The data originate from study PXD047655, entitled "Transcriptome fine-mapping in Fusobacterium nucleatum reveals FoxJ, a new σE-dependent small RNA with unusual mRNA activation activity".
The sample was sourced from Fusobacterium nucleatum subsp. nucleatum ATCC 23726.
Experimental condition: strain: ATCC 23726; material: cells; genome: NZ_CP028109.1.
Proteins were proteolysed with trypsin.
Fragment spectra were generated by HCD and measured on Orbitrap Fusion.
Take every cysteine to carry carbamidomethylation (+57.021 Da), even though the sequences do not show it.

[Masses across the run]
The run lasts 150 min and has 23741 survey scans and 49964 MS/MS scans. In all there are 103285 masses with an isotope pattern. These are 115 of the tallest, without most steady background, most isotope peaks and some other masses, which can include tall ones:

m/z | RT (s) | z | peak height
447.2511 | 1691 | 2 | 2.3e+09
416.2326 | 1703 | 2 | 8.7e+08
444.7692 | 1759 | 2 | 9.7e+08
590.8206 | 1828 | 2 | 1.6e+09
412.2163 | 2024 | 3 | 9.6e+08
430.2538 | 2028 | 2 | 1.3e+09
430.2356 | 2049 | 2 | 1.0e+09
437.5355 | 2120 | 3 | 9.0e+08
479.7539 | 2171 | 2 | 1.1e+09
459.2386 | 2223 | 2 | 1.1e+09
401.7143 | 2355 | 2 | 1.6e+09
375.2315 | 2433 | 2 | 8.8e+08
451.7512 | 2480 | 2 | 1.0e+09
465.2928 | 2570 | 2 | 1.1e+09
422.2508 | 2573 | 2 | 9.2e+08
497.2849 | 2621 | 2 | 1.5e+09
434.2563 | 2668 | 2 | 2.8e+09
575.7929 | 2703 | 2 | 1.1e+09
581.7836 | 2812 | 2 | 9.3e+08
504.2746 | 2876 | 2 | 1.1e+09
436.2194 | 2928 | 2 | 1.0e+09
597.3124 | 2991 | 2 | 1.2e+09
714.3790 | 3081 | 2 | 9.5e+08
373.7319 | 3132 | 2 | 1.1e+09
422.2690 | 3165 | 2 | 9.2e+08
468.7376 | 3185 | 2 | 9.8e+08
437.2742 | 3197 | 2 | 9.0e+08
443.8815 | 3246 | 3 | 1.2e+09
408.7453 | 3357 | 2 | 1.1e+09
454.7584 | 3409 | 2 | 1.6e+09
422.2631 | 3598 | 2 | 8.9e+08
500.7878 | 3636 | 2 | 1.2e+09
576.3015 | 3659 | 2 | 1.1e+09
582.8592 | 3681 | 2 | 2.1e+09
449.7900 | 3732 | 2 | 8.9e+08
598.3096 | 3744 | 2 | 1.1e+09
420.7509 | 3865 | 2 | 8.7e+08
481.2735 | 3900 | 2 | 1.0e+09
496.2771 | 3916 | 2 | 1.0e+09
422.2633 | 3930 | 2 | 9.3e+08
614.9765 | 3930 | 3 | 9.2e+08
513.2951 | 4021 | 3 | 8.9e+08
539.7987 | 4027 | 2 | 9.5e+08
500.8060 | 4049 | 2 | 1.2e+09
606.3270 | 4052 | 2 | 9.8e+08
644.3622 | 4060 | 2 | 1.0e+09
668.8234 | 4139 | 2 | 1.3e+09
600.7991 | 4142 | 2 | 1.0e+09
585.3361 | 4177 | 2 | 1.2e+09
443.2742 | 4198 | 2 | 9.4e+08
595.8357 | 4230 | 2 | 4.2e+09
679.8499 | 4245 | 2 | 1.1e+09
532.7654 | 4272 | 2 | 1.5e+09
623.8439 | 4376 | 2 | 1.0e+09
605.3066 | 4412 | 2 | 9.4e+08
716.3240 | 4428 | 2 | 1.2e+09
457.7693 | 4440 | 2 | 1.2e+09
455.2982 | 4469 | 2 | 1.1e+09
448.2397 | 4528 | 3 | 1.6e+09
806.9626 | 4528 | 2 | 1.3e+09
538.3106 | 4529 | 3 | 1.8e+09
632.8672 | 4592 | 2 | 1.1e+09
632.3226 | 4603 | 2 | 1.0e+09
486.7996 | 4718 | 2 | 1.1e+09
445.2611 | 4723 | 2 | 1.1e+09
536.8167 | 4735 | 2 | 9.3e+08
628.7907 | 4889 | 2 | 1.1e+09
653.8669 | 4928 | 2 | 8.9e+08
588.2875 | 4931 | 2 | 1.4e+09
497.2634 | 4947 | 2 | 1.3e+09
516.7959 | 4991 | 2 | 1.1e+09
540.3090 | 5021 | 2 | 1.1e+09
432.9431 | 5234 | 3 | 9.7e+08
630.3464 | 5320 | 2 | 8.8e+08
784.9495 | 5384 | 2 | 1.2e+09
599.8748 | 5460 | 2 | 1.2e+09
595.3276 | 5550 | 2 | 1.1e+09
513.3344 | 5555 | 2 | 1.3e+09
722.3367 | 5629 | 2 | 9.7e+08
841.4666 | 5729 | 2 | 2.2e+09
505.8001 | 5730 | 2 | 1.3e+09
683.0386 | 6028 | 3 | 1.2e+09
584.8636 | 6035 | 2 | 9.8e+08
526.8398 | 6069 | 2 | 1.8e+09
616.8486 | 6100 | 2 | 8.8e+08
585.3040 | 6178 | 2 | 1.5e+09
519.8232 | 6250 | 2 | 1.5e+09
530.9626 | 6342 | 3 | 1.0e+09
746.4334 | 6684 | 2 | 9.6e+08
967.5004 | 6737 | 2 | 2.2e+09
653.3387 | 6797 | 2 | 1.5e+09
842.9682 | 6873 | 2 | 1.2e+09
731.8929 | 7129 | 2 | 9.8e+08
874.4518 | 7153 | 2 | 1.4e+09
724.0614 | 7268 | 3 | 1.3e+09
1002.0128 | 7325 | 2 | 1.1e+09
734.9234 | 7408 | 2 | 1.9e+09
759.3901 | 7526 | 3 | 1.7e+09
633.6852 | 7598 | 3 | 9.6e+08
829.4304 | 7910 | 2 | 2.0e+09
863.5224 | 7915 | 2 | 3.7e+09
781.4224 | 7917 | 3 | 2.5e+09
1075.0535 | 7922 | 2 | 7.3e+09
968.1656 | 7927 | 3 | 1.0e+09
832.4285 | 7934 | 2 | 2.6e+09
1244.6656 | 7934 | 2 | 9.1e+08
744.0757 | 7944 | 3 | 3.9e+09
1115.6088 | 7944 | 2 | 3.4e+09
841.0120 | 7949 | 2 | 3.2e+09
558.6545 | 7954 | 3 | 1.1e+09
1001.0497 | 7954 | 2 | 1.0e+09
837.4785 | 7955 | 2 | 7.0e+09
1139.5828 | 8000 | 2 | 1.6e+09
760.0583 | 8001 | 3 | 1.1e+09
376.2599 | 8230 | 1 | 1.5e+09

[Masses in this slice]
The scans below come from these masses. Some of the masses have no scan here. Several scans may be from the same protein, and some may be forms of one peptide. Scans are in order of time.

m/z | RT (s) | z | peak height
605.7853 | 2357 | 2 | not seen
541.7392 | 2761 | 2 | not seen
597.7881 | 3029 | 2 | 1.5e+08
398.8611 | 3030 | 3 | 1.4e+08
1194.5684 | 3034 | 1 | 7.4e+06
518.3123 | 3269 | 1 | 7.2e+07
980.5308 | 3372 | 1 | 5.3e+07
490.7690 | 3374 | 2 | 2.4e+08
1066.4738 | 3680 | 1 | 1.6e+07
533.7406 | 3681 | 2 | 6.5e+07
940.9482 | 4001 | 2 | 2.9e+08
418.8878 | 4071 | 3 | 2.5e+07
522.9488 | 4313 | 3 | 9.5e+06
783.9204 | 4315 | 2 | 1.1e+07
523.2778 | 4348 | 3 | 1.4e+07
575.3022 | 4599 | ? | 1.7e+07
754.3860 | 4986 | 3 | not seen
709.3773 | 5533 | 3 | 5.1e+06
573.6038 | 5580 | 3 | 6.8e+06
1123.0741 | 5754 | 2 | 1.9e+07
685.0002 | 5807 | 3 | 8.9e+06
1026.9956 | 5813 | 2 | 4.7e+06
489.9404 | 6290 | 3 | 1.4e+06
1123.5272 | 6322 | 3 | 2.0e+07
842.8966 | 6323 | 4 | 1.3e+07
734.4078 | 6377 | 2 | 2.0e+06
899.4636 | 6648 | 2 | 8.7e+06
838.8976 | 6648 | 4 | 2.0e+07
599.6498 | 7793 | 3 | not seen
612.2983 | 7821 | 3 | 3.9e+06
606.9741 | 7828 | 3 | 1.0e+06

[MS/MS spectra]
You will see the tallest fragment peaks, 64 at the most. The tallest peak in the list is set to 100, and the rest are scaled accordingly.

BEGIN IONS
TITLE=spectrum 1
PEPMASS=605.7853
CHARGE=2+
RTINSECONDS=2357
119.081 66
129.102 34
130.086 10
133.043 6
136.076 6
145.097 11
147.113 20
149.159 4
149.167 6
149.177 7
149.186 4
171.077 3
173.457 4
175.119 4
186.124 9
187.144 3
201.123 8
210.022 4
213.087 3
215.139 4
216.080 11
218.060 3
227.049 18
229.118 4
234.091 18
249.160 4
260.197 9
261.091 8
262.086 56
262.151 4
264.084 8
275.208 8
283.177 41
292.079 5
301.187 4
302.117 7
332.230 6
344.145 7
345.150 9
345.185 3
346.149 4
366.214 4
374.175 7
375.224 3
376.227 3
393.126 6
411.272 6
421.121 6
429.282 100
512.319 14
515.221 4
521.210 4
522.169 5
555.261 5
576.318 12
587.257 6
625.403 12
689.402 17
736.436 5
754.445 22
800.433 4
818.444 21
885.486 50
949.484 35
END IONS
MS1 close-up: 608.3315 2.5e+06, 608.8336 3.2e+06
Interpreted peaks:
m/z 147.113: y_1
m/z 275.208: y_2
m/z 332.230: y_3
m/z 429.282: y_4
m/z 576.318: y_5
m/z 689.402: y_6
m/z 818.444: y_7
m/z 949.484: y_8
m/z 555.261: y_9^2+
m/z 262.086: b_2
m/z 393.126: b_3
m/z 522.169: b_4
m/z 129.102: y_1-H2O
m/z 130.086: y_1-NH3
m/z 411.272: y_4-H2O
m/z 512.319: y_5-CH4SO
m/z 625.403: y_6-CH4SO
m/z 754.445: y_7-CH4SO
m/z 800.433: y_7-H2O
m/z 885.486: y_8-CH4SO
m/z 234.091: a_2
m/z 186.124: int GK
m/z 261.091: int ME
m/z 264.084: int CM-CO
m/z 283.177: int PGK
m/z 292.079: int CM
m/z 302.117: int M[+15.9949]PG
m/z 374.175: int MEL
m/z 421.121: int CME
m/z 521.210: int MELM[+15.9949]
m/z 133.043: imm C(cam)
ID: TCMELM[+15.9949]PGKK
Assignment confidence: 0.99
Protein: Acetate kinase (ackA, Q8RED7)

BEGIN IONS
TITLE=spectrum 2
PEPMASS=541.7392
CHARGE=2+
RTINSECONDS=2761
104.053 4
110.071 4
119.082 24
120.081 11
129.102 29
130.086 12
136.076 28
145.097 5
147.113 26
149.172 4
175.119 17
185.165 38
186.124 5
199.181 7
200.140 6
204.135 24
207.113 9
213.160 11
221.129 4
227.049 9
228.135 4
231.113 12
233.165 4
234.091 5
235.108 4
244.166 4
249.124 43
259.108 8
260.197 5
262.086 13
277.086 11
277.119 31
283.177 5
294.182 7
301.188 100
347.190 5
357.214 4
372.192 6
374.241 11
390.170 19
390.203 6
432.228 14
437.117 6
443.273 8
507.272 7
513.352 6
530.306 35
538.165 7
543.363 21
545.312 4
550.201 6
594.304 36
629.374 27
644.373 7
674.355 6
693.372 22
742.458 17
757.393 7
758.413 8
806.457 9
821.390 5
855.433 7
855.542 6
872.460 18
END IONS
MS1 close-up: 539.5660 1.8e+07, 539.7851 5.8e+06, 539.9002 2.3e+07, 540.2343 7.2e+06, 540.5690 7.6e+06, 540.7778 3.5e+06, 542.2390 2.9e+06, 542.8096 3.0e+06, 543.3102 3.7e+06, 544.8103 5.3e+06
Relative to scan 1, the neutral mass is about 128.09 Da lighter. Shared peaks include scan 1's b_2 and y_1. Shifted by that mass: scan 1's y_3 to 204.135 (y_2 here), y_4 to 301.188 (y_3 here), y_8 to 821.390 (y_7 here).
Interpreted peaks:
m/z 147.113: y_1
m/z 204.135: y_2
m/z 301.188: y_3
m/z 432.228: y_4
m/z 545.312: y_5
m/z 674.355: y_6
m/z 821.390: y_7
m/z 262.086: b_2
m/z 538.165: b_4
m/z 129.102: y_1-H2O
m/z 130.086: y_1-NH3
m/z 186.124: y_2-H2O
m/z 283.177: y_3-H2O
m/z 757.393: y_7-CH4SO
m/z 234.091: a_2
m/z 390.170: int M[+15.9949]EL
m/z 437.117: int CM[+15.9949]E
m/z 550.201: int CM[+15.9949]EL
m/z 104.053: imm M
ID: TCM[+15.9949]ELMPGK
Assignment confidence: 0.99
Protein: Acetate kinase (ackA, Q8RED7)

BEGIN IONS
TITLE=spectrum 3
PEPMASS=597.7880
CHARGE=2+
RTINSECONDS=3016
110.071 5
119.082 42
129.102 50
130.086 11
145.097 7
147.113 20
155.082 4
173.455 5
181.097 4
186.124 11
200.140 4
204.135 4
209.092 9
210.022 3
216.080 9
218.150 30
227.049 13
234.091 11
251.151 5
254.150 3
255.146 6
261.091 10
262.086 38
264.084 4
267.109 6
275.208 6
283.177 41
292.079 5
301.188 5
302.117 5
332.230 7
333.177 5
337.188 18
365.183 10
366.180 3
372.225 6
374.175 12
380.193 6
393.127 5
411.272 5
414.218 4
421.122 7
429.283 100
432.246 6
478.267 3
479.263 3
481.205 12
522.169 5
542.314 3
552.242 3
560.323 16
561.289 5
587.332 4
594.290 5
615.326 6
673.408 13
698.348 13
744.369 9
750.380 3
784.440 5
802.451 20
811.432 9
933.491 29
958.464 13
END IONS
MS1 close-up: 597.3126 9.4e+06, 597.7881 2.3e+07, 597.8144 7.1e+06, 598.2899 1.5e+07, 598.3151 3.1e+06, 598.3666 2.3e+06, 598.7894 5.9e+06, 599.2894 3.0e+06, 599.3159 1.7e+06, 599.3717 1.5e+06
Relative to scan 1, this peptide measures about 15.99 Da lighter. Shared peaks include that scan's b_2, b_3, b_4, y_1, y_2, y_3 and y_4. Shifted by that mass: that scan's y_5 to 560.323, y_6 to 673.408, y_7 to 802.451, y_8 to 933.491.
Interpreted peaks:
m/z 147.113: y_1
m/z 275.208: y_2
m/z 332.230: y_3
m/z 429.283: y_4
m/z 560.323: y_5
m/z 673.408: y_6
m/z 802.451: y_7
m/z 933.491: y_8
m/z 262.086: b_2
m/z 393.127: b_3
m/z 522.169: b_4
m/z 129.102: y_1-H2O
m/z 130.086: y_1-NH3
m/z 411.272: y_4-H2O
m/z 784.440: y_7-H2O
m/z 234.091: a_2
m/z 283.177: int PGK
m/z 374.175: int MEL
m/z 414.218: int MPGK
m/z 421.122: int CME
ID: TCMELMPGKK
Assignment confidence: 0.99
Protein: Acetate kinase (ackA, Q8RED7)

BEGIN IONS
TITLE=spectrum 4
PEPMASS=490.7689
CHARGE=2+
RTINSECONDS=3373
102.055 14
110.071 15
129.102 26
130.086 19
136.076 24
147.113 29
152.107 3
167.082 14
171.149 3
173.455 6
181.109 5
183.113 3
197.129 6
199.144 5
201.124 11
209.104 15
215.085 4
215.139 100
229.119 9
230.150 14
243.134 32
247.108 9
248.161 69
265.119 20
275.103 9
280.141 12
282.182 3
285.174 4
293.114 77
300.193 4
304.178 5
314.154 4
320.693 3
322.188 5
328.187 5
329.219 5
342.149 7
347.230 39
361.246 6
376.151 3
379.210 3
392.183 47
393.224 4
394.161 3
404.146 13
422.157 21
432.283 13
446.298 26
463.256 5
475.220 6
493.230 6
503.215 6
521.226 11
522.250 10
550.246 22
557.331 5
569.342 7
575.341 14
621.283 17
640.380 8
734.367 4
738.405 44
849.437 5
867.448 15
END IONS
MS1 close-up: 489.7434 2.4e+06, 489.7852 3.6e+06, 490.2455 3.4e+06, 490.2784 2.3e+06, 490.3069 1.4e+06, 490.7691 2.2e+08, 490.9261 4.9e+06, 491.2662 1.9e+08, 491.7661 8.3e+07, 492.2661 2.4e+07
Interpreted peaks:
m/z 147.113: y_1
m/z 248.161: y_2
m/z 347.230: y_3
m/z 446.298: y_4
m/z 575.341: y_5
m/z 738.405: y_6
m/z 867.448: y_7
m/z 243.134: b_2
m/z 129.102: y_1-H2O
m/z 130.086: y_1-NH3
m/z 230.150: y_2-H2O
m/z 329.219: y_3-H2O
m/z 557.331: y_5-H2O
m/z 849.437: y_7-H2O
m/z 215.139: a_2
m/z 171.149: int VV-CO
m/z 183.113: int VT-H2O
m/z 199.144: int VV
m/z 201.124: int VT
m/z 229.119: int EV
m/z 265.119: int EY-CO
m/z 275.103: int EY-H2O
m/z 282.182: int VVT-H2O
m/z 293.114: int EY
m/z 300.193: int VVT
m/z 328.187: int EVV
m/z 392.183: int YEV
m/z 404.146: int EYE-H2O
m/z 422.157: int EYE
m/z 521.226: int EYEV
m/z 102.055: imm E
m/z 136.076: imm Y
ID: LEYEVVTK
Assignment confidence: 0.99
Protein: a variant or close relative of Acetate kinase (ackA, Q8RED7)

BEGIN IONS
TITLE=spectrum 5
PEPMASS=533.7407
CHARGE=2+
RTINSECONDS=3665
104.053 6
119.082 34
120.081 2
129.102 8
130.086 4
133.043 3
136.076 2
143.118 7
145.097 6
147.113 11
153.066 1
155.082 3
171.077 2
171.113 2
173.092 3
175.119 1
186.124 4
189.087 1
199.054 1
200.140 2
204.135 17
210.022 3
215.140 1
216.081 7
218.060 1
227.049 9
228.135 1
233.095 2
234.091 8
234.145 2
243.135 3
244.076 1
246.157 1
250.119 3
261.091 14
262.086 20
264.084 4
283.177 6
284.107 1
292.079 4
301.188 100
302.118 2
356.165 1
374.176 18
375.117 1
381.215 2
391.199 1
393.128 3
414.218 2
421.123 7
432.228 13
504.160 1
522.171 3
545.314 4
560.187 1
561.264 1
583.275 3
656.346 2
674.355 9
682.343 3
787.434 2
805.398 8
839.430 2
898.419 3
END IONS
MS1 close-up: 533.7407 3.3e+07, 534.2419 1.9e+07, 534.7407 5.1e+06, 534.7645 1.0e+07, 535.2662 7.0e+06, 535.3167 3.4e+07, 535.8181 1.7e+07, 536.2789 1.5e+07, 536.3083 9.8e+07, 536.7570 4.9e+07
Relative to scan 2, the neutral mass is about 16.00 Da lighter. Shared peaks include that scan's b_2, y_1, y_2, y_3, y_4, y_5 and y_6. Shifted by that mass: that scan's b_4 to 522.171, y_7 to 805.398.
Interpreted peaks:
m/z 147.113: y_1
m/z 204.135: y_2
m/z 301.188: y_3
m/z 432.228: y_4
m/z 545.314: y_5
m/z 674.355: y_6
m/z 805.398: y_7
m/z 262.086: b_2
m/z 393.128: b_3
m/z 522.171: b_4
m/z 129.102: y_1-H2O
m/z 130.086: y_1-NH3
m/z 186.124: y_2-H2O
m/z 283.177: y_3-H2O
m/z 414.218: y_4-H2O
m/z 656.346: y_6-H2O
m/z 244.076: b_2-H2O
m/z 375.117: b_3-H2O
m/z 504.160: b_4-H2O
m/z 234.091: a_2
m/z 155.082: int PG
m/z 215.140: int EL-CO
m/z 233.095: int ME-CO
m/z 243.135: int EL
m/z 261.091: int ME
m/z 264.084: int CM-CO
m/z 292.079: int CM
m/z 356.165: int MEL-H2O
m/z 374.176: int MEL
m/z 421.123: int CME
m/z 104.053: imm M
m/z 133.043: imm C(cam)
ID: TCMELMPGK
Assignment confidence: 0.99
Protein: Acetate kinase (ackA, Q8RED7)

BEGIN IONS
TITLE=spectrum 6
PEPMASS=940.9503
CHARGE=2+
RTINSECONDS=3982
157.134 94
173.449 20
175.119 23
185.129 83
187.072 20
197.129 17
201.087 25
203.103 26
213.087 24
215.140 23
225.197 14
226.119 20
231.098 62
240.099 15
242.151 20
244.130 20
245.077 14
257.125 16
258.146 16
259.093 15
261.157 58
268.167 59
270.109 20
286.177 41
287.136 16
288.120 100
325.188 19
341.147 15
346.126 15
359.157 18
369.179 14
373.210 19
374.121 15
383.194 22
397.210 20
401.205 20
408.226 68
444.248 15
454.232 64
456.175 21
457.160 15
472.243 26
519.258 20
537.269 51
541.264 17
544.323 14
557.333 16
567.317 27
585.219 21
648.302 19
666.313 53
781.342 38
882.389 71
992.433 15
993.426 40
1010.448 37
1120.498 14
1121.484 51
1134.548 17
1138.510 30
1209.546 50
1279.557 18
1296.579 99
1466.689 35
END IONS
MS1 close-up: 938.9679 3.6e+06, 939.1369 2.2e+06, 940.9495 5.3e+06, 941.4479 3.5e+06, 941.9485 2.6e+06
Interpreted peaks:
m/z 261.157: y_2
m/z 408.226: y_3
m/z 537.269: y_4
m/z 666.313: y_5
m/z 781.342: y_6
m/z 882.389: y_7
m/z 1010.448: y_8
m/z 1138.510: y_9
m/z 1209.546: y_10
m/z 1296.579: y_11
m/z 1466.689: y_13
m/z 185.129: b_2
m/z 286.177: b_3
m/z 472.243: b_5
m/z 244.130: y_2-NH3
m/z 519.258: y_4-H2O
m/z 648.302: y_5-H2O
m/z 992.433: y_8-H2O
m/z 993.426: y_8-NH3
m/z 1120.498: y_9-H2O
m/z 1121.484: y_9-NH3
m/z 1279.557: y_11-NH3
m/z 268.167: b_3-H2O
m/z 397.210: b_4-H2O
m/z 454.232: b_5-H2O
m/z 567.317: b_6-H2O
m/z 157.134: a_2
m/z 444.248: a_5
m/z 187.072: int EG
m/z 197.129: int LT-H2O
m/z 203.103: int TE-CO
m/z 213.087: int TE-H2O
m/z 215.140: int LT
m/z 231.098: int TE
m/z 245.077: int DE
m/z 257.125: int QQ
m/z 258.146: int GLS
m/z 259.093: int EE
m/z 270.109: int TEG-H2O
m/z 287.136: int SAQ
m/z 288.120: int TEG
m/z 346.126: int TDE
m/z 374.121: int DEE
m/z 401.205: int LTEG
ID: ALTEGLSAQQTDEEFNK
Assignment confidence: 0.99
Protein: Fructose-bisphosphate aldolase class 1 (fda, Q8RGH3)

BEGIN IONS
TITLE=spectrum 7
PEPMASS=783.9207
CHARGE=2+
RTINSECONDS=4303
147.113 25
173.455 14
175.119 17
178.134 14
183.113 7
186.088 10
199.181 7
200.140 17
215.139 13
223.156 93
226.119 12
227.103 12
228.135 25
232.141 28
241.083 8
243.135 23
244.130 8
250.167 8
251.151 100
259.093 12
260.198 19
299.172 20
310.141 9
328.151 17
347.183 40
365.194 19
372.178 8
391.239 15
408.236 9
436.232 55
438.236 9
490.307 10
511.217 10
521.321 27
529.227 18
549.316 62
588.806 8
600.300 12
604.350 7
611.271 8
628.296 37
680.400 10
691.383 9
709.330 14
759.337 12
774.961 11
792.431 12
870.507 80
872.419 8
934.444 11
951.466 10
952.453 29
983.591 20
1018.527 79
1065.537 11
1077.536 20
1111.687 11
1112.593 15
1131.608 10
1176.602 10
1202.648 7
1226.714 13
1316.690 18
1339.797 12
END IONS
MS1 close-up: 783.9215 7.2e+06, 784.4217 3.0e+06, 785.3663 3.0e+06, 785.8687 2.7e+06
Interpreted peaks:
m/z 147.113: y_1
m/z 260.198: y_2
m/z 391.239: y_3
m/z 490.307: y_4
m/z 604.350: y_5
m/z 691.383: y_6
m/z 792.431: y_7
m/z 1018.527: y_9
m/z 1131.608: y_10
m/z 1202.648: y_11
m/z 1316.690: y_12
m/z 251.151: b_2
m/z 365.194: b_3
m/z 436.232: b_4
m/z 549.316: b_5
m/z 1077.536: b_10
m/z 1176.602: b_11
m/z 588.806: b_11^2+
m/z 347.183: b_3-H2O
m/z 223.156: a_2
m/z 408.236: a_4
m/z 521.321: a_5
m/z 186.088: int NA
m/z 200.140: int LN-CO
m/z 227.103: int PE
m/z 228.135: int LN
m/z 299.172: int LNA
m/z 310.141: int PET-H2O
m/z 328.151: int PET
m/z 529.227: int PETSN
m/z 628.296: int PETSNV
ID: HLNALPETSNVMLK
Assignment confidence: 0.99
Protein: Fructose-bisphosphate aldolase class 1 (fda, Q8RGH3)

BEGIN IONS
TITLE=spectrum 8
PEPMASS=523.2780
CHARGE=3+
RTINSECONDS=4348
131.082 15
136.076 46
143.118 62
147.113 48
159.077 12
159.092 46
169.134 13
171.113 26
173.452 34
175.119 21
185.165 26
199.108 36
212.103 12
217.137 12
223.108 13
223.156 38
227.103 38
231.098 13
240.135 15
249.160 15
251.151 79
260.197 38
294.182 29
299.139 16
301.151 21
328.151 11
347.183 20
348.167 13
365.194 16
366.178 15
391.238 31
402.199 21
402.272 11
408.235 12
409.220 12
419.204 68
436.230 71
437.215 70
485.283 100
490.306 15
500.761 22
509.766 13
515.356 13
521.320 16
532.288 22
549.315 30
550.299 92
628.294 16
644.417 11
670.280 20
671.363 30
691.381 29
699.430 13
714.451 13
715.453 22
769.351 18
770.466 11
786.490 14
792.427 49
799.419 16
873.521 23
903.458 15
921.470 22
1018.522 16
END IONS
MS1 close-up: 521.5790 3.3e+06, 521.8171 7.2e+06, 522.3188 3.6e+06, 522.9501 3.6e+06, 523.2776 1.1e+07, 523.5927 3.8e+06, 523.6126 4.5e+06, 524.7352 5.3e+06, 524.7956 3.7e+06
Relative to scan 7, the neutral mass is about 0.99 Da heavier. Recurring here: scan 7's b_2, y_1, y_2, y_3, y_4, y_6, y_7 and y_9. Shifted by that mass: scan 7's b_3 to 366.178, b_4 to 437.215, b_5 to 550.299.
Interpreted peaks:
m/z 147.113: y_1
m/z 260.197: y_2
m/z 391.238: y_3
m/z 490.306: y_4
m/z 691.381: y_6
m/z 792.427: y_7
m/z 921.470: y_8
m/z 1018.522: y_9
m/z 509.766: y_9^2+
m/z 251.151: b_2
m/z 366.178: b_3
m/z 437.215: b_4
m/z 550.299: b_5
m/z 903.458: y_8-H2O
m/z 500.761: y_9-H2O^2+
m/z 348.167: b_3-H2O
m/z 419.204: b_4-H2O
m/z 532.288: b_5-H2O
m/z 223.156: a_2
m/z 409.220: a_4
m/z 301.151: int SNV
m/z 328.151: int PET
m/z 402.199: int TSNV
m/z 628.294: int PETSNV
ID: HLN[+0.9840]ALPETSNVMLK
Assignment confidence: 0.95
Protein: Fructose-bisphosphate aldolase class 1 (fda, Q8RGH3)

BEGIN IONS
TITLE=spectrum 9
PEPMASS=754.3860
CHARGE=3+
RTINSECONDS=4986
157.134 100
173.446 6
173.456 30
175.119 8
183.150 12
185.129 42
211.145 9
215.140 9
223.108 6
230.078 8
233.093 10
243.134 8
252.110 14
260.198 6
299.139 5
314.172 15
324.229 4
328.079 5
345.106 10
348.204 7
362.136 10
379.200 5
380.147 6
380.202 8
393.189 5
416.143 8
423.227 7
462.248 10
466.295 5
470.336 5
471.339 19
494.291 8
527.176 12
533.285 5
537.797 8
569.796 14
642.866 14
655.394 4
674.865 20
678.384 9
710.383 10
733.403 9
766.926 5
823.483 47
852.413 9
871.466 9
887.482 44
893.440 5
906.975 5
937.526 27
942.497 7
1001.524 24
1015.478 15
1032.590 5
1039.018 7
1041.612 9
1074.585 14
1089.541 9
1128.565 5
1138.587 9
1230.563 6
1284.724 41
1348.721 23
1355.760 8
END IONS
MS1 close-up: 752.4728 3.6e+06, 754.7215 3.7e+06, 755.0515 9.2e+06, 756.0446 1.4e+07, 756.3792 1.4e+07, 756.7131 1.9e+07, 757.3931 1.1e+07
Interpreted peaks:
m/z 175.119: y_1
m/z 887.482: y_8
m/z 1001.524: y_9
m/z 1138.587: y_10
m/z 569.796: y_10^2+
m/z 1348.721: y_12
m/z 674.865: y_12^2+
m/z 710.383: y_13^2+
m/z 766.926: y_14^2+
m/z 1039.018: y_19^2+
m/z 185.129: b_2
m/z 314.172: b_3
m/z 655.394: y_6-CH4SO
m/z 823.483: y_8-CH4SO
m/z 937.526: y_9-CH4SO
m/z 1074.585: y_10-CH4SO
m/z 537.797: y_10-CH4SO^2+
m/z 1284.724: y_12-CH4SO
m/z 642.866: y_12-CH4SO^2+
m/z 1355.760: y_13-CH4SO
m/z 678.384: y_13-CH4SO^2+
m/z 157.134: a_2
m/z 345.106: int NN[+0.9840]D
m/z 348.204: int PLH
m/z 416.143: int ANN[+0.9840]D
m/z 462.248: int PLHN
ID: AIEANN[+0.9840]DLAPLHNPANLM[+15.9949]GIR
Assignment confidence: 0.40
Could also be: AIEAN[+0.9840]NDLAPLHNPANLM[+15.9949]GIR (0.40); AIEANNDLAPLHNPANLM[+15.9949]GIR picked at isotope +1 (0.05)
Protein: Acetate kinase (ackA, Q8RED7)

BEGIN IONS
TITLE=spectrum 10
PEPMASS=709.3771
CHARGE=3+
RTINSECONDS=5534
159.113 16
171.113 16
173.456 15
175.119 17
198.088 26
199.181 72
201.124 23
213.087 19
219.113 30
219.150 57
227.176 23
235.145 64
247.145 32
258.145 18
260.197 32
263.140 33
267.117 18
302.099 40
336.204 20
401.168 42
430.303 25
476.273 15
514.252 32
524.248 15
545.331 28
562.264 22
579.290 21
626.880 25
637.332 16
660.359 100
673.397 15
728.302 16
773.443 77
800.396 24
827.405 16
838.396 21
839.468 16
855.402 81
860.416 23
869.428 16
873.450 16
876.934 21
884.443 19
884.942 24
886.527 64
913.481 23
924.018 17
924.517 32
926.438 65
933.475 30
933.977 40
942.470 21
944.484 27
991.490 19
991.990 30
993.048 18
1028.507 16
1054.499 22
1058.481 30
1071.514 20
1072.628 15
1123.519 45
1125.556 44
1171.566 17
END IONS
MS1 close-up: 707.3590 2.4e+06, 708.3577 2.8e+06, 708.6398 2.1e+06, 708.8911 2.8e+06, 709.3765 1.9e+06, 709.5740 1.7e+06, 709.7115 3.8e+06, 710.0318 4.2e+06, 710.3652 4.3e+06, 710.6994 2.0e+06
Interpreted peaks:
m/z 260.197: y_2
m/z 430.303: y_4
m/z 545.331: y_5
m/z 660.359: y_6
m/z 773.443: y_7
m/z 886.527: y_8
m/z 1072.628: y_10
m/z 336.204: b_3
m/z 579.290: b_6
m/z 855.402: b_8
m/z 926.438: b_9
m/z 1054.499: b_10
m/z 1123.519: b_11-H2O
m/z 562.264: b_11-H2O^2+
m/z 827.405: a_8
m/z 302.099: int N[+0.9840]DA
m/z 401.168: int N[+0.9840]DAV
ID: VVHGGEEFAQSVLIN[+0.9840]DAVLK
Assignment confidence: 0.99
Protein: Acetate kinase (ackA, Q8RED7)

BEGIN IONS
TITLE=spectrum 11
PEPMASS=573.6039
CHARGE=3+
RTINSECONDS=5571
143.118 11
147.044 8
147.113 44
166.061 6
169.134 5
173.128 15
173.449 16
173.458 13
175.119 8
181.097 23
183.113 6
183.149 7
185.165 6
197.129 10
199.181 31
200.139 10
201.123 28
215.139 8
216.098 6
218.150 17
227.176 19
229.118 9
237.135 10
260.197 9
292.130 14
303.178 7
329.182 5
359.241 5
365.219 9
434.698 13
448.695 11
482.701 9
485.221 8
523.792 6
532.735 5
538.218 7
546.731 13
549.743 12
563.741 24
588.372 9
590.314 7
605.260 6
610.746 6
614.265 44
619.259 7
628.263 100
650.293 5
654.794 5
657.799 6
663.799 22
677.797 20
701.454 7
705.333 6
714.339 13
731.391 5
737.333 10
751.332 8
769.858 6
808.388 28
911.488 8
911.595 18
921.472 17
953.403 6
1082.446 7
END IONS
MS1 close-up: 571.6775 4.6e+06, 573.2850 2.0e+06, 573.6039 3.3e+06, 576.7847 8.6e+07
Interpreted peaks:
m/z 147.113: y_1
m/z 218.150: y_2
m/z 365.219: y_3
m/z 183.113: y_3^2+
m/z 657.799: y_11^2+
m/z 714.339: y_12^2+
m/z 292.130: b_2
m/z 200.139: y_2-H2O
m/z 201.123: y_2-NH3
m/z 769.858: y_13-NH3^2+
ID: YQLINPETEEVFAK, carrying a calcium ion in place of two protons (+37.947 Da) at an undetermined site
Assignment confidence: 0.40
Protein: Acetate kinase (ackA, Q8RED7), if the peptide is right

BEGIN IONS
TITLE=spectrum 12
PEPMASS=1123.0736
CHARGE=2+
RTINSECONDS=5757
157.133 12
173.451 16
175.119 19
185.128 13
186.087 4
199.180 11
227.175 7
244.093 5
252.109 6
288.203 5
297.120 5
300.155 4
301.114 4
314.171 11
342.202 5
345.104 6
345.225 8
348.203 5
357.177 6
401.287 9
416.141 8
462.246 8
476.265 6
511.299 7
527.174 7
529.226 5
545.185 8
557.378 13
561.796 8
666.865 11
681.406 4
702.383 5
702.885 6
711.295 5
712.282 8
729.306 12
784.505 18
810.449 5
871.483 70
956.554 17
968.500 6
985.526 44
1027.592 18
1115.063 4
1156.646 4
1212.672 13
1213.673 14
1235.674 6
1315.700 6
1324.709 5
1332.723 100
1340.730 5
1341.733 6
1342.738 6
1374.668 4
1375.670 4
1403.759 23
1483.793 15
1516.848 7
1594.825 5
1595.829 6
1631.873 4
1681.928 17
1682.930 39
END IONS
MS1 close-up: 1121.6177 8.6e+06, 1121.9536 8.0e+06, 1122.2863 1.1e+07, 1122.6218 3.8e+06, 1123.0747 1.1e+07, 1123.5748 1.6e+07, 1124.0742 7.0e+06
Interpreted peaks:
m/z 175.119: y_1
m/z 288.203: y_2
m/z 345.225: y_3
m/z 476.265: y_4
m/z 871.483: y_8
m/z 985.526: y_9
m/z 561.796: y_10^2+
m/z 1235.674: y_11
m/z 1332.723: y_12
m/z 666.865: y_12^2+
m/z 1403.759: y_13
m/z 702.383: y_13^2+
m/z 1516.848: y_14
m/z 1631.873: y_15
m/z 185.128: b_2
m/z 314.171: b_3
m/z 729.306: b_7
m/z 1374.668: b_13
m/z 968.500: y_9-NH3
m/z 1315.700: y_12-NH3
m/z 711.295: b_7-H2O
m/z 712.282: b_7-NH3
m/z 157.133: a_2
m/z 186.087: int AN
m/z 252.109: int HN
m/z 300.155: int DLA
m/z 301.114: int AN[+0.9840]N
m/z 345.104: int N[+0.9840]ND
m/z 348.203: int PLH
m/z 416.141: int AN[+0.9840]ND
m/z 462.246: int PLHN
m/z 702.885: y_13^2+ 13C
m/z 1375.670: b_13 13C
ID: AIEAN[+0.9840]NDLAPLHNPANLMGIR
Assignment confidence: 0.50
Could also be: AIEANN[+0.9840]DLAPLHNPANLMGIR (0.45)
Protein: Acetate kinase (ackA, Q8RED7)

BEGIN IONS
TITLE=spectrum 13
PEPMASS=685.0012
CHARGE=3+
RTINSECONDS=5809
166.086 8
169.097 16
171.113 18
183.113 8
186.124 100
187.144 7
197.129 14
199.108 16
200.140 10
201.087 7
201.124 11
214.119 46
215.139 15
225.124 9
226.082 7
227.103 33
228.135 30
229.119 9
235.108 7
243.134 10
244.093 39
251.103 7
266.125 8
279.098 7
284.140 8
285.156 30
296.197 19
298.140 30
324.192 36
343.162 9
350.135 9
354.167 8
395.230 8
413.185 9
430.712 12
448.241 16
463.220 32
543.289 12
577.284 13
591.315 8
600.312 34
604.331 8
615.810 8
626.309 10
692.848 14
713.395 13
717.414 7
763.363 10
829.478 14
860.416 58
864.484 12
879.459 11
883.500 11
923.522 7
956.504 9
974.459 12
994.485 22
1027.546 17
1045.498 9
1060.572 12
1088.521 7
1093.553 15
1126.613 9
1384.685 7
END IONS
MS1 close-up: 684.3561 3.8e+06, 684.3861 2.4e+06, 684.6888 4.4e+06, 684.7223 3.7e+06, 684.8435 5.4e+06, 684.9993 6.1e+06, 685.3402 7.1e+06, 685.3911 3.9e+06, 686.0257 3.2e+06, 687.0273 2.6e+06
Interpreted peaks:
m/z 166.086: y_1
m/z 463.220: y_4
m/z 591.315: y_5
m/z 1088.521: y_9
m/z 214.119: b_2
m/z 285.156: b_3
m/z 186.124: a_2
m/z 298.140: int PEA
ID: NVAVFDTAFHQTMKPEAF
Assignment confidence: 0.90
Protein: Acetate kinase (ackA, Q8RED7)

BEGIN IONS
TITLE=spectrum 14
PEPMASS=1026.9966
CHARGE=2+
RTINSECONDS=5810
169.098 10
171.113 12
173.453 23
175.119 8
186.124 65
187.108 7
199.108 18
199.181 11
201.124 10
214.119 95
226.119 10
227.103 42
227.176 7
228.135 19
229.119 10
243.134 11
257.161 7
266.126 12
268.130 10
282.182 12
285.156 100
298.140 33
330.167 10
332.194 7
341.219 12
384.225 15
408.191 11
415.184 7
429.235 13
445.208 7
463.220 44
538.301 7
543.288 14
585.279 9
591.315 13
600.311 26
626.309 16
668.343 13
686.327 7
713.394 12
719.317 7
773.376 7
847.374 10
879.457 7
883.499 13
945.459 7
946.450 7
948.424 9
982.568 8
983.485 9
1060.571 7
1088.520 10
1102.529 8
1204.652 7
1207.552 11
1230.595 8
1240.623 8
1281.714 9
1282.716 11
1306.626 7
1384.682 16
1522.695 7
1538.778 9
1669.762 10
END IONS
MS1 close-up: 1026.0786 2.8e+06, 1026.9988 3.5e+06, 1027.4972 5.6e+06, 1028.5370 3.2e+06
Same neutral mass as scan 13, at another charge and at about the same time. Recurring here: scan 13's b_2, b_3, y_4, y_5 and y_9.
Interpreted peaks:
m/z 463.220: y_4
m/z 591.315: y_5
m/z 1088.520: y_9
m/z 1306.626: y_11
m/z 1522.695: y_13
m/z 1669.762: y_14
m/z 214.119: b_2
m/z 285.156: b_3
m/z 384.225: b_4
m/z 1102.529: b_10
m/z 1230.595: b_11
m/z 445.208: y_4-H2O
m/z 268.130: b_3-NH3
m/z 186.124: a_2
m/z 257.161: a_3
m/z 171.113: int VA
m/z 199.108: int PE-CO
m/z 227.103: int PE
m/z 266.126: int HQ
m/z 298.140: int PEA
ID: NVAVFDTAFHQTMKPEAF
Assignment confidence: 0.99
Protein: Acetate kinase (ackA, Q8RED7)

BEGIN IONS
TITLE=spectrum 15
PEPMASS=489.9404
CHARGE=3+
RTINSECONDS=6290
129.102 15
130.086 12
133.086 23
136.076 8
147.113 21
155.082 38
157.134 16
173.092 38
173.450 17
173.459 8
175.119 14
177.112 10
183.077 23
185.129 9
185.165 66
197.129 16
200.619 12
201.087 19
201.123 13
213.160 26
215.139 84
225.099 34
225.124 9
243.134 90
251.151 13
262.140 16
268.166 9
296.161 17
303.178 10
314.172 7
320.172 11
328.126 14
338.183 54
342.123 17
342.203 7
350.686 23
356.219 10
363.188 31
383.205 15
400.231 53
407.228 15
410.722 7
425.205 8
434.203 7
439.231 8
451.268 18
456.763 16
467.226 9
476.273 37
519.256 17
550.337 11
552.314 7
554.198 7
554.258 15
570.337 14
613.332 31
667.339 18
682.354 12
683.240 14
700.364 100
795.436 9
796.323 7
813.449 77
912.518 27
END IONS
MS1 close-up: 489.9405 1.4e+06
Interpreted peaks:
m/z 147.113: y_1
m/z 262.140: y_2
m/z 363.188: y_3
m/z 476.273: y_4
m/z 613.332: y_5
m/z 700.364: y_6
m/z 350.686: y_6^2+
m/z 813.449: y_7
m/z 407.228: y_7^2+
m/z 912.518: y_8
m/z 456.763: y_8^2+
m/z 201.087: b_2
m/z 314.172: b_3
m/z 129.102: y_1-H2O
m/z 130.086: y_1-NH3
m/z 682.354: y_6-H2O
m/z 795.436: y_7-H2O
m/z 183.077: b_2-H2O
m/z 296.161: b_3-H2O
m/z 425.205: b_4-H2O
m/z 173.092: a_2
m/z 320.172: int ISH-H2O
m/z 338.183: int ISH
m/z 342.203: int ELV
m/z 356.219: int LEL
m/z 439.231: int SHLT
m/z 451.268: int ISHL
m/z 467.226: int HLTD
ID: EALELVISHLTDK
Assignment confidence: 0.99
Protein: Acetate kinase (ackA, Q8RED7)

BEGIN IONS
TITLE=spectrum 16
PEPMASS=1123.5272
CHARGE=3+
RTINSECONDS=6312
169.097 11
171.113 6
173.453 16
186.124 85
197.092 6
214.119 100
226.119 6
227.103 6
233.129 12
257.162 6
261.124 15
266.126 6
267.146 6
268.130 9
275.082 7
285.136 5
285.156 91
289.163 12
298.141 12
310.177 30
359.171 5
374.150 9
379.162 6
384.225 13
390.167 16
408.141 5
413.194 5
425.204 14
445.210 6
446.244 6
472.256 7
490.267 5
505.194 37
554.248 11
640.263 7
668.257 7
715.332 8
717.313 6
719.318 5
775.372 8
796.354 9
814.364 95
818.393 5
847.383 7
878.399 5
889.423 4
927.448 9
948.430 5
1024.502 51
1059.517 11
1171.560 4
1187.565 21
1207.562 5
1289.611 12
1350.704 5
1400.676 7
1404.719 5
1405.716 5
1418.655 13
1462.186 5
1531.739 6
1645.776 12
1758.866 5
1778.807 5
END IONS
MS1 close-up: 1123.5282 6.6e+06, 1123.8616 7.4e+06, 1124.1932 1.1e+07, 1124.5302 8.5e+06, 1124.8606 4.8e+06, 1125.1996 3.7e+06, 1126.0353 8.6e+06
Relative to scan 13, this peptide measures about 1315.58 Da heavier. Shared peaks include scan 13's b_2 and b_3. Shifted by that mass: scan 13's y_4 to 1778.807 (y_14 here).
Interpreted peaks:
m/z 310.177: y_2
m/z 425.204: y_3
m/z 554.248: y_4
m/z 717.313: y_5
m/z 814.364: y_6
m/z 927.448: y_7
m/z 1024.502: y_8
m/z 1187.565: y_9
m/z 1778.807: y_14
m/z 214.119: b_2
m/z 285.156: b_3
m/z 384.225: b_4
m/z 796.354: y_6-H2O
m/z 197.092: b_2-NH3
m/z 267.146: b_3-H2O
m/z 268.130: b_3-NH3
m/z 186.124: a_2
m/z 257.162: a_3
m/z 171.113: int VA
m/z 227.103: int PE
m/z 233.129: int YP-CO
m/z 261.124: int YP
m/z 266.126: int HQ
m/z 285.136: int FH
m/z 298.141: int PEA
m/z 390.167: int PYE
m/z 408.141: int YED
m/z 413.194: int FHQ
m/z 445.210: int PEAF
m/z 505.194: int PYED
m/z 668.257: int PYEDY
m/z 715.332: int PLPYED
ID: NVAVFDTAFHQTMKPEAFM[+15.9949]YPLPYEDYK
Assignment confidence: 0.85
Protein: Acetate kinase (ackA, Q8RED7)

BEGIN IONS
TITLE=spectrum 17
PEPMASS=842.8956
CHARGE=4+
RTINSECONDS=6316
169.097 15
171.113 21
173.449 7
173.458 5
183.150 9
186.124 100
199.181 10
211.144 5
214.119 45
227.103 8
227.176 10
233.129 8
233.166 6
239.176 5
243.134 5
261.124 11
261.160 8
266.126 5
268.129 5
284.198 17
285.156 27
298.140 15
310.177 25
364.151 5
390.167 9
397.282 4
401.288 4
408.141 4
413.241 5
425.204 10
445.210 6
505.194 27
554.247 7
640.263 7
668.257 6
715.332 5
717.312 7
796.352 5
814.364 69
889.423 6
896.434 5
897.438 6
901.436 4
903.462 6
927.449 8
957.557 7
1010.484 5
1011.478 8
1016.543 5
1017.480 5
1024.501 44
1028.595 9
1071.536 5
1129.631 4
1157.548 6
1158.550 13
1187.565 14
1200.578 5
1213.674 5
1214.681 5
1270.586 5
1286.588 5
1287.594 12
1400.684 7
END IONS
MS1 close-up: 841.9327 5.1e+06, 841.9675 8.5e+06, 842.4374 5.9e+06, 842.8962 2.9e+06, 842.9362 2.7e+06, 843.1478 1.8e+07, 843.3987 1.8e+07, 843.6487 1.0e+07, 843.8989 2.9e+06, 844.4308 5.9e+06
Interpreted peaks:
m/z 310.177: y_2
m/z 425.204: y_3
m/z 554.247: y_4
m/z 717.312: y_5
m/z 814.364: y_6
m/z 927.449: y_7
m/z 1024.501: y_8
m/z 1187.565: y_9
m/z 214.119: b_2
m/z 285.156: b_3
m/z 796.352: y_6-H2O
m/z 268.129: b_3-NH3
m/z 1017.480: b_18-NH3^2+
m/z 186.124: a_2
m/z 171.113: int VA
m/z 183.150: int PL-CO
m/z 211.144: int PL
m/z 227.103: int PE
m/z 233.129: int YP-CO
m/z 261.124: int YP
m/z 266.126: int HQ
m/z 298.140: int PEA
m/z 364.151: int FDT
m/z 390.167: int PYE
m/z 408.141: int YED
m/z 445.210: int PEAF
m/z 505.194: int PYED
m/z 668.257: int PYEDY
m/z 715.332: int PLPYED
ID: NVAVFDTAFHQTM[+15.9949]KPEAFMYPLPYEDYK
Assignment confidence: 0.45
Could also be: NVAVFDTAFHQTMKPEAFM[+15.9949]YPLPYEDYK (0.45)
Protein: Acetate kinase (ackA, Q8RED7)

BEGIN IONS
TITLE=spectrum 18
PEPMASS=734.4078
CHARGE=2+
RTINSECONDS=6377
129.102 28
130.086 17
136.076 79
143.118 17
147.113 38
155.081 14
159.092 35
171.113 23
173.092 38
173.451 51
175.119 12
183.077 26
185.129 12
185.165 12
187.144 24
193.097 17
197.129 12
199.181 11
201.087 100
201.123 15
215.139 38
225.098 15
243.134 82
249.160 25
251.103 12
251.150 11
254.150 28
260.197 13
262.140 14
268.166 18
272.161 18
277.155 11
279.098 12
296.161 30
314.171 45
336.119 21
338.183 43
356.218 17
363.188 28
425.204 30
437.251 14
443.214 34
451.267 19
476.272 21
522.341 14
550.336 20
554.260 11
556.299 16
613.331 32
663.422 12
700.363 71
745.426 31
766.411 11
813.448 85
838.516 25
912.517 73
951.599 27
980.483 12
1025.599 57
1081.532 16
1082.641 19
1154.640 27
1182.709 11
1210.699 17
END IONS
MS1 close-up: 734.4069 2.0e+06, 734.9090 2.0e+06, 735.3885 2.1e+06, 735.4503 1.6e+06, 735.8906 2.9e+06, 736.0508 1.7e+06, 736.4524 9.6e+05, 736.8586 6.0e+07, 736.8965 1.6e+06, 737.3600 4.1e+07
The same neutral mass as scan 15, at another charge. Shared peaks include scan 15's y_1, y_2, y_3, y_4, y_5, y_6, y_7 and y_8.
Interpreted peaks:
m/z 147.113: y_1
m/z 262.140: y_2
m/z 363.188: y_3
m/z 476.272: y_4
m/z 613.331: y_5
m/z 700.363: y_6
m/z 813.448: y_7
m/z 912.517: y_8
m/z 1025.599: y_9
m/z 1154.640: y_10
m/z 201.087: b_2
m/z 314.171: b_3
m/z 443.214: b_4
m/z 556.299: b_5
m/z 129.102: y_1-H2O
m/z 130.086: y_1-NH3
m/z 183.077: b_2-H2O
m/z 296.161: b_3-H2O
m/z 425.204: b_4-H2O
m/z 173.092: a_2
m/z 185.129: int AL
m/z 187.144: int LT-CO
m/z 197.129: int LT-H2O
m/z 201.123: int IS
m/z 215.139: int LT
m/z 225.098: int SH
m/z 243.134: int LE
m/z 251.150: int HL
m/z 338.183: int ISH
m/z 356.218: int LEL
m/z 437.251: int VISH
m/z 451.267: int ISHL
ID: EALELVISHLTDK
Assignment confidence: 0.99
Protein: Acetate kinase (ackA, Q8RED7)

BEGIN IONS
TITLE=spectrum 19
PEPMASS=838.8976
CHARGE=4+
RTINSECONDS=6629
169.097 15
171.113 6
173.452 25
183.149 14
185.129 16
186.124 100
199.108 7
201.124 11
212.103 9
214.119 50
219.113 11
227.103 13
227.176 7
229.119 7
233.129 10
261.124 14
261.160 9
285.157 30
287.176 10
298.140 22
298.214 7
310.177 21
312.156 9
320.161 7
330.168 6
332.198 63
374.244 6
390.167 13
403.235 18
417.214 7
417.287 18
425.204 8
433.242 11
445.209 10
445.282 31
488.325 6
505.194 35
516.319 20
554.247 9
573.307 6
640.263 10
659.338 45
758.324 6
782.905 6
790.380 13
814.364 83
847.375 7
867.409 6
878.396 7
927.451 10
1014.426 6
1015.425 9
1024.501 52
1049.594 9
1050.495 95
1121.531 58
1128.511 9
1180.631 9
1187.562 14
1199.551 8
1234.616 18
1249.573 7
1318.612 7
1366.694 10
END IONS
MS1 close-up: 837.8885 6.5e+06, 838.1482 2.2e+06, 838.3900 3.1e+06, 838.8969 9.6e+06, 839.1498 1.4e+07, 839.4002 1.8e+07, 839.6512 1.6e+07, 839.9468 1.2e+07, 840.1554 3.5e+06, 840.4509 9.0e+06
Relative to scan 16, the neutral mass is about 16.00 Da lighter. Recurring here: scan 16's b_3, y_2, y_3, y_4, y_6, y_7, y_8 and y_9.
Interpreted peaks:
m/z 310.177: y_2
m/z 425.204: y_3
m/z 554.247: y_4
m/z 814.364: y_6
m/z 927.451: y_7
m/z 1024.501: y_8
m/z 1187.562: y_9
m/z 1318.612: y_10
m/z 214.119: b_2
m/z 285.157: b_3
m/z 186.124: a_2
m/z 298.140: int PEA
m/z 320.161: int TAF
m/z 390.167: int PYE
m/z 445.209: int PEAF
m/z 505.194: int PYED
ID: NVAVFDTAFHQTMKPEAFMYPLPYEDYK
Assignment confidence: 0.90
Protein: Acetate kinase (ackA, Q8RED7)

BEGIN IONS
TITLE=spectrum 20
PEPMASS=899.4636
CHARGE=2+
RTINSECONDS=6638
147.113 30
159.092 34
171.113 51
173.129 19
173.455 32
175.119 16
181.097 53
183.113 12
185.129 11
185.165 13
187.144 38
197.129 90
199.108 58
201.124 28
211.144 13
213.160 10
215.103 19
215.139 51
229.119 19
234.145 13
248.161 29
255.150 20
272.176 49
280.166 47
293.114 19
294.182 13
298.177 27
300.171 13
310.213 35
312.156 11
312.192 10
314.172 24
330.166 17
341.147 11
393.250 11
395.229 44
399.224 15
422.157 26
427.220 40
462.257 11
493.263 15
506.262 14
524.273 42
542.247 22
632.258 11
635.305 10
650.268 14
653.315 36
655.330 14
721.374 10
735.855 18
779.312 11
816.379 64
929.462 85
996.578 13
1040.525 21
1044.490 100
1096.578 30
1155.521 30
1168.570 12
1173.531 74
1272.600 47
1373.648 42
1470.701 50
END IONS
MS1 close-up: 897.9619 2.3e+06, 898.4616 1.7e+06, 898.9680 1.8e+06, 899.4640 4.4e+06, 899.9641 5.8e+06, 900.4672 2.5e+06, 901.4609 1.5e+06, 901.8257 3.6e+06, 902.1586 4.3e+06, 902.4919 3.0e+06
Interpreted peaks:
m/z 147.113: y_1
m/z 248.161: y_2
m/z 395.229: y_3
m/z 524.273: y_4
m/z 653.315: y_5
m/z 816.379: y_6
m/z 929.462: y_7
m/z 1044.490: y_8
m/z 1173.531: y_9
m/z 1272.600: y_10
m/z 1373.648: y_11
m/z 1470.701: y_12
m/z 735.855: y_12^2+
m/z 215.139: b_2
m/z 506.262: y_4-H2O
m/z 635.305: y_5-H2O
m/z 1155.521: y_9-H2O
m/z 197.129: b_2-H2O
m/z 310.213: b_3-H2O
m/z 187.144: a_2
m/z 171.113: int PT-CO
m/z 173.129: int TV-CO
m/z 181.097: int PT-H2O
m/z 183.113: int TV-H2O
m/z 199.108: int PT
m/z 201.124: int TV
m/z 211.144: int LP
m/z 229.119: int VE
m/z 280.166: int PTV-H2O
m/z 293.114: int YE
m/z 294.182: int TLP-H2O
m/z 298.177: int PTV
m/z 312.156: int TVE-H2O
m/z 312.192: int TLP
m/z 330.166: int TVE
m/z 422.157: int YEE
m/z 427.220: int PTVE
m/z 542.247: int PTVEN[+0.9840]
m/z 655.330: int PTVEN[+0.9840]L
ID: LTLPTVEN[+0.9840]LYEEFTK
Assignment confidence: 0.99
Protein: Fructose-bisphosphate aldolase class 1 (fda, Q8RGH3)

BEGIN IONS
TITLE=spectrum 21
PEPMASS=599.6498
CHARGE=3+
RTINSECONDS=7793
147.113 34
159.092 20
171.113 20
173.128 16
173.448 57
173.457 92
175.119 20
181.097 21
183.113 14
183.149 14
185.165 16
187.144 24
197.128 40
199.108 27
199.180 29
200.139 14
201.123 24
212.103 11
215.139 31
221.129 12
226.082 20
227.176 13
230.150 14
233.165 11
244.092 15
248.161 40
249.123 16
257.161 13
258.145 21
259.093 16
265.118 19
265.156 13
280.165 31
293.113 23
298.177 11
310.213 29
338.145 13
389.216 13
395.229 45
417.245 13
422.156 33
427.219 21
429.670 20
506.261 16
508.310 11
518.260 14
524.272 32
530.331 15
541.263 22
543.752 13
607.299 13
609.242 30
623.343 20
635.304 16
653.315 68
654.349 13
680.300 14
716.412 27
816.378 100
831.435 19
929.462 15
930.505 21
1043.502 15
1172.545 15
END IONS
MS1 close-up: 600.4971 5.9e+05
Against scan 20, the neutral mass is about 0.99 Da lighter. Shared peaks include scan 20's b_2, y_1, y_2, y_3, y_4, y_5, y_6 and y_7. Shifted by that mass: that scan's y_8 to 1043.502, y_9 to 1172.545.
Interpreted peaks:
m/z 147.113: y_1
m/z 248.161: y_2
m/z 395.229: y_3
m/z 524.272: y_4
m/z 653.315: y_5
m/z 816.378: y_6
m/z 929.462: y_7
m/z 1043.502: y_8
m/z 1172.545: y_9
m/z 215.139: b_2
m/z 230.150: y_2-H2O
m/z 506.261: y_4-H2O
m/z 635.304: y_5-H2O
m/z 197.128: b_2-H2O
m/z 310.213: b_3-H2O
m/z 508.310: b_5-H2O
m/z 187.144: a_2
m/z 280.165: int PTV-H2O
m/z 298.177: int PTV
m/z 422.156: int YEE
m/z 427.219: int PTVE
m/z 541.263: int PTVEN
m/z 654.349: int PTVENL
ID: LTLPTVENLYEEFTK
Assignment confidence: 0.99
Protein: Fructose-bisphosphate aldolase class 1 (fda, Q8RGH3)

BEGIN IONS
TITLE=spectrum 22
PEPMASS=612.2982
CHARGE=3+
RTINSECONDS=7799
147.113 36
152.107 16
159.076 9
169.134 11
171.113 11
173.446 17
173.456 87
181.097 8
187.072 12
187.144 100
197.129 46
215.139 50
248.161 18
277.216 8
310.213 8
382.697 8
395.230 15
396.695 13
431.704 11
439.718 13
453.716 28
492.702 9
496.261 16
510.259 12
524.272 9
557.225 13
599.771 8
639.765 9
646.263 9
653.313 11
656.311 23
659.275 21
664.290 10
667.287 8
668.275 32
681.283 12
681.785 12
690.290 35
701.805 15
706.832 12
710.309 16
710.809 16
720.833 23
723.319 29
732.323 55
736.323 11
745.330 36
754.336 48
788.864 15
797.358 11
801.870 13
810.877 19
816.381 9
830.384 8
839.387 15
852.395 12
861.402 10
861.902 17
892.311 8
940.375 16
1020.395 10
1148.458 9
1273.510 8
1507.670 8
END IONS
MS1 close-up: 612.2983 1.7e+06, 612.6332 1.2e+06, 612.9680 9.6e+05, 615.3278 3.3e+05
Against scan 21, the neutral mass is about 37.95 Da heavier. Shared peaks include scan 21's b_2, y_1, y_2, y_3, y_4, y_5 and y_6.
Interpreted peaks:
m/z 147.113: y_1
m/z 248.161: y_2
m/z 395.230: y_3
m/z 524.272: y_4
m/z 653.313: y_5
m/z 816.381: y_6
m/z 1507.670: y_12
m/z 754.336: y_12^2+
m/z 810.877: y_13^2+
m/z 861.402: y_14^2+
m/z 215.139: b_2
m/z 745.330: y_12-H2O^2+
m/z 801.870: y_13-H2O^2+
m/z 852.395: y_14-H2O^2+
m/z 197.129: b_2-H2O
m/z 310.213: b_3-H2O
m/z 187.144: a_2
m/z 861.902: y_14^2+ 13C
ID: LTLPTVENLYEEFTK + a calcium ion in place of two protons (+37.947 Da) (site open)
Assignment confidence: 0.90
Protein: Fructose-bisphosphate aldolase class 1 (fda, Q8RGH3)

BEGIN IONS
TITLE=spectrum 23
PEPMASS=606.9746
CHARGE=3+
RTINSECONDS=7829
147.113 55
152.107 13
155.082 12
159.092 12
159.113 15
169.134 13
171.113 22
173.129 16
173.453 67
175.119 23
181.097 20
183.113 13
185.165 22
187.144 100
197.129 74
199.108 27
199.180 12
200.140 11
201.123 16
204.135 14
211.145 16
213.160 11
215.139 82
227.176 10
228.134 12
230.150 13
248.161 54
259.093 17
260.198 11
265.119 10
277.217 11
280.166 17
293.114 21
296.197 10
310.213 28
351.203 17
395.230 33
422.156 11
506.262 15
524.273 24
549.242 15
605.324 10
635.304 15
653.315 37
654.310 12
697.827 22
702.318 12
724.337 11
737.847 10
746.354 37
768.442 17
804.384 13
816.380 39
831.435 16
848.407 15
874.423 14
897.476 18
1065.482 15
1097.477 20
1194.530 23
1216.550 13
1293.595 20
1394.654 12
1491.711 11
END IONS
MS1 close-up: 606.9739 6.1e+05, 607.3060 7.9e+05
Against scan 21, the neutral mass is about 21.97 Da heavier. Recurring here: that scan's b_2, y_1, y_2, y_3, y_4, y_5 and y_6. Moved by the same mass: that scan's y_9 to 1194.530.
Interpreted peaks:
m/z 147.113: y_1
m/z 248.161: y_2
m/z 395.230: y_3
m/z 524.273: y_4
m/z 653.315: y_5
m/z 816.380: y_6
m/z 1194.530: y_9
m/z 1293.595: y_10
m/z 1394.654: y_11
m/z 697.827: y_11^2+
m/z 1491.711: y_12
m/z 746.354: y_12^2+
m/z 215.139: b_2
m/z 230.150: y_2-H2O
m/z 506.262: y_4-H2O
m/z 635.304: y_5-H2O
m/z 737.847: y_12-NH3^2+
m/z 197.129: b_2-H2O
m/z 310.213: b_3-H2O
m/z 187.144: a_2
m/z 171.113: int PT-CO
m/z 173.129: int TV-CO
m/z 181.097: int PT-H2O
m/z 183.113: int TV-H2O
m/z 199.108: int PT
m/z 200.140: int NL-CO
m/z 201.123: int TV
m/z 211.145: int LP
m/z 228.134: int NL
m/z 259.093: int EE
m/z 265.119: int YE-CO
m/z 293.114: int YE
m/z 422.156: int YEE
ID: LTLPTVENLYEEFTK + a sodium ion in place of a proton (+21.982 Da) (site open)
Assignment confidence: 0.90
Protein: Fructose-bisphosphate aldolase class 1 (fda, Q8RGH3)

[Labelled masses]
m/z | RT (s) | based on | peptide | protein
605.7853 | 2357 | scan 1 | TCMELM[+15.9949]PGKK | ackA
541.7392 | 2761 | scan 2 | TCM[+15.9949]ELMPGK | ackA
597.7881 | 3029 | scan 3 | TCMELMPGKK | ackA
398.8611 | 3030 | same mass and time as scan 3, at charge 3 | TCMELMPGKK | ackA
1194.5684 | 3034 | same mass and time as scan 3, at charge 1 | TCMELMPGKK | ackA
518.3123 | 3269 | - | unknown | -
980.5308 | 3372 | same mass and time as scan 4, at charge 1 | LEYEVVTK | a variant or close relative of ackA
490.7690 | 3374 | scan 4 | LEYEVVTK | a variant or close relative of ackA
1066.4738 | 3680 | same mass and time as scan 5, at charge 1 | TCMELMPGK | ackA
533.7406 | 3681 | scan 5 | TCMELMPGK | ackA
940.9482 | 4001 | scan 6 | ALTEGLSAQQTDEEFNK | fda
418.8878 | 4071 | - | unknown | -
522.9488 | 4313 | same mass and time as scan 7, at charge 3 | HLNALPETSNVMLK | fda
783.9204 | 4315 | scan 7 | HLNALPETSNVMLK | fda
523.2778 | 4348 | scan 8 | HLN[+0.9840]ALPETSNVMLK | fda
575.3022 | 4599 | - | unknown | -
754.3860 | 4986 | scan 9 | AIEANN[+0.9840]DLAPLHNPANLM[+15.9949]GIR (modification uncertain) | ackA
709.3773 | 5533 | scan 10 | VVHGGEEFAQSVLIN[+0.9840]DAVLK | ackA
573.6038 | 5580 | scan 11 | YQLINPETEEVFAK + a calcium ion in place of two protons (+37.947 Da) (site open) (only a guess) | ackA, if the peptide is right
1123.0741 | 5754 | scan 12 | AIEAN[+0.9840]NDLAPLHNPANLMGIR (site uncertain) | ackA
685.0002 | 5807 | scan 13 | NVAVFDTAFHQTMKPEAF | ackA
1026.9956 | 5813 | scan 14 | NVAVFDTAFHQTMKPEAF | ackA
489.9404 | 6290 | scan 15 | EALELVISHLTDK | ackA
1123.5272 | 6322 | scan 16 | NVAVFDTAFHQTMKPEAFM[+15.9949]YPLPYEDYK | ackA
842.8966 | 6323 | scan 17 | NVAVFDTAFHQTM[+15.9949]KPEAFMYPLPYEDYK (site uncertain) | ackA
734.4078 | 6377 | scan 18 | EALELVISHLTDK | ackA
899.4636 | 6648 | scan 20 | LTLPTVEN[+0.9840]LYEEFTK | fda
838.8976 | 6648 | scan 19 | NVAVFDTAFHQTMKPEAFMYPLPYEDYK | ackA
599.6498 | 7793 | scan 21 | LTLPTVENLYEEFTK | fda
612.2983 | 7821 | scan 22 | LTLPTVENLYEEFTK with a calcium ion in place of two protons (+37.947 Da) (unlocalised) | fda
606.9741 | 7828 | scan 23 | LTLPTVENLYEEFTK with a sodium ion in place of a proton (+21.982 Da); the site is not settled | fda

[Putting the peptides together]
- Scans 1, 2, 3, 4, 5, 9, 10, 12, 13, 14, 15, 16, 17, 18 and 19: 8 peptides of Acetate kinase (ackA, Q8RED7) or of its close relatives. Scan 11 may belong here too.
- Scans 6, 7, 8, 20, 21, 22 and 23: 3 peptides of Fructose-bisphosphate aldolase class 1 (fda, Q8RGH3). These scans cover residues 200-228 and 264-280 of its 295 residues.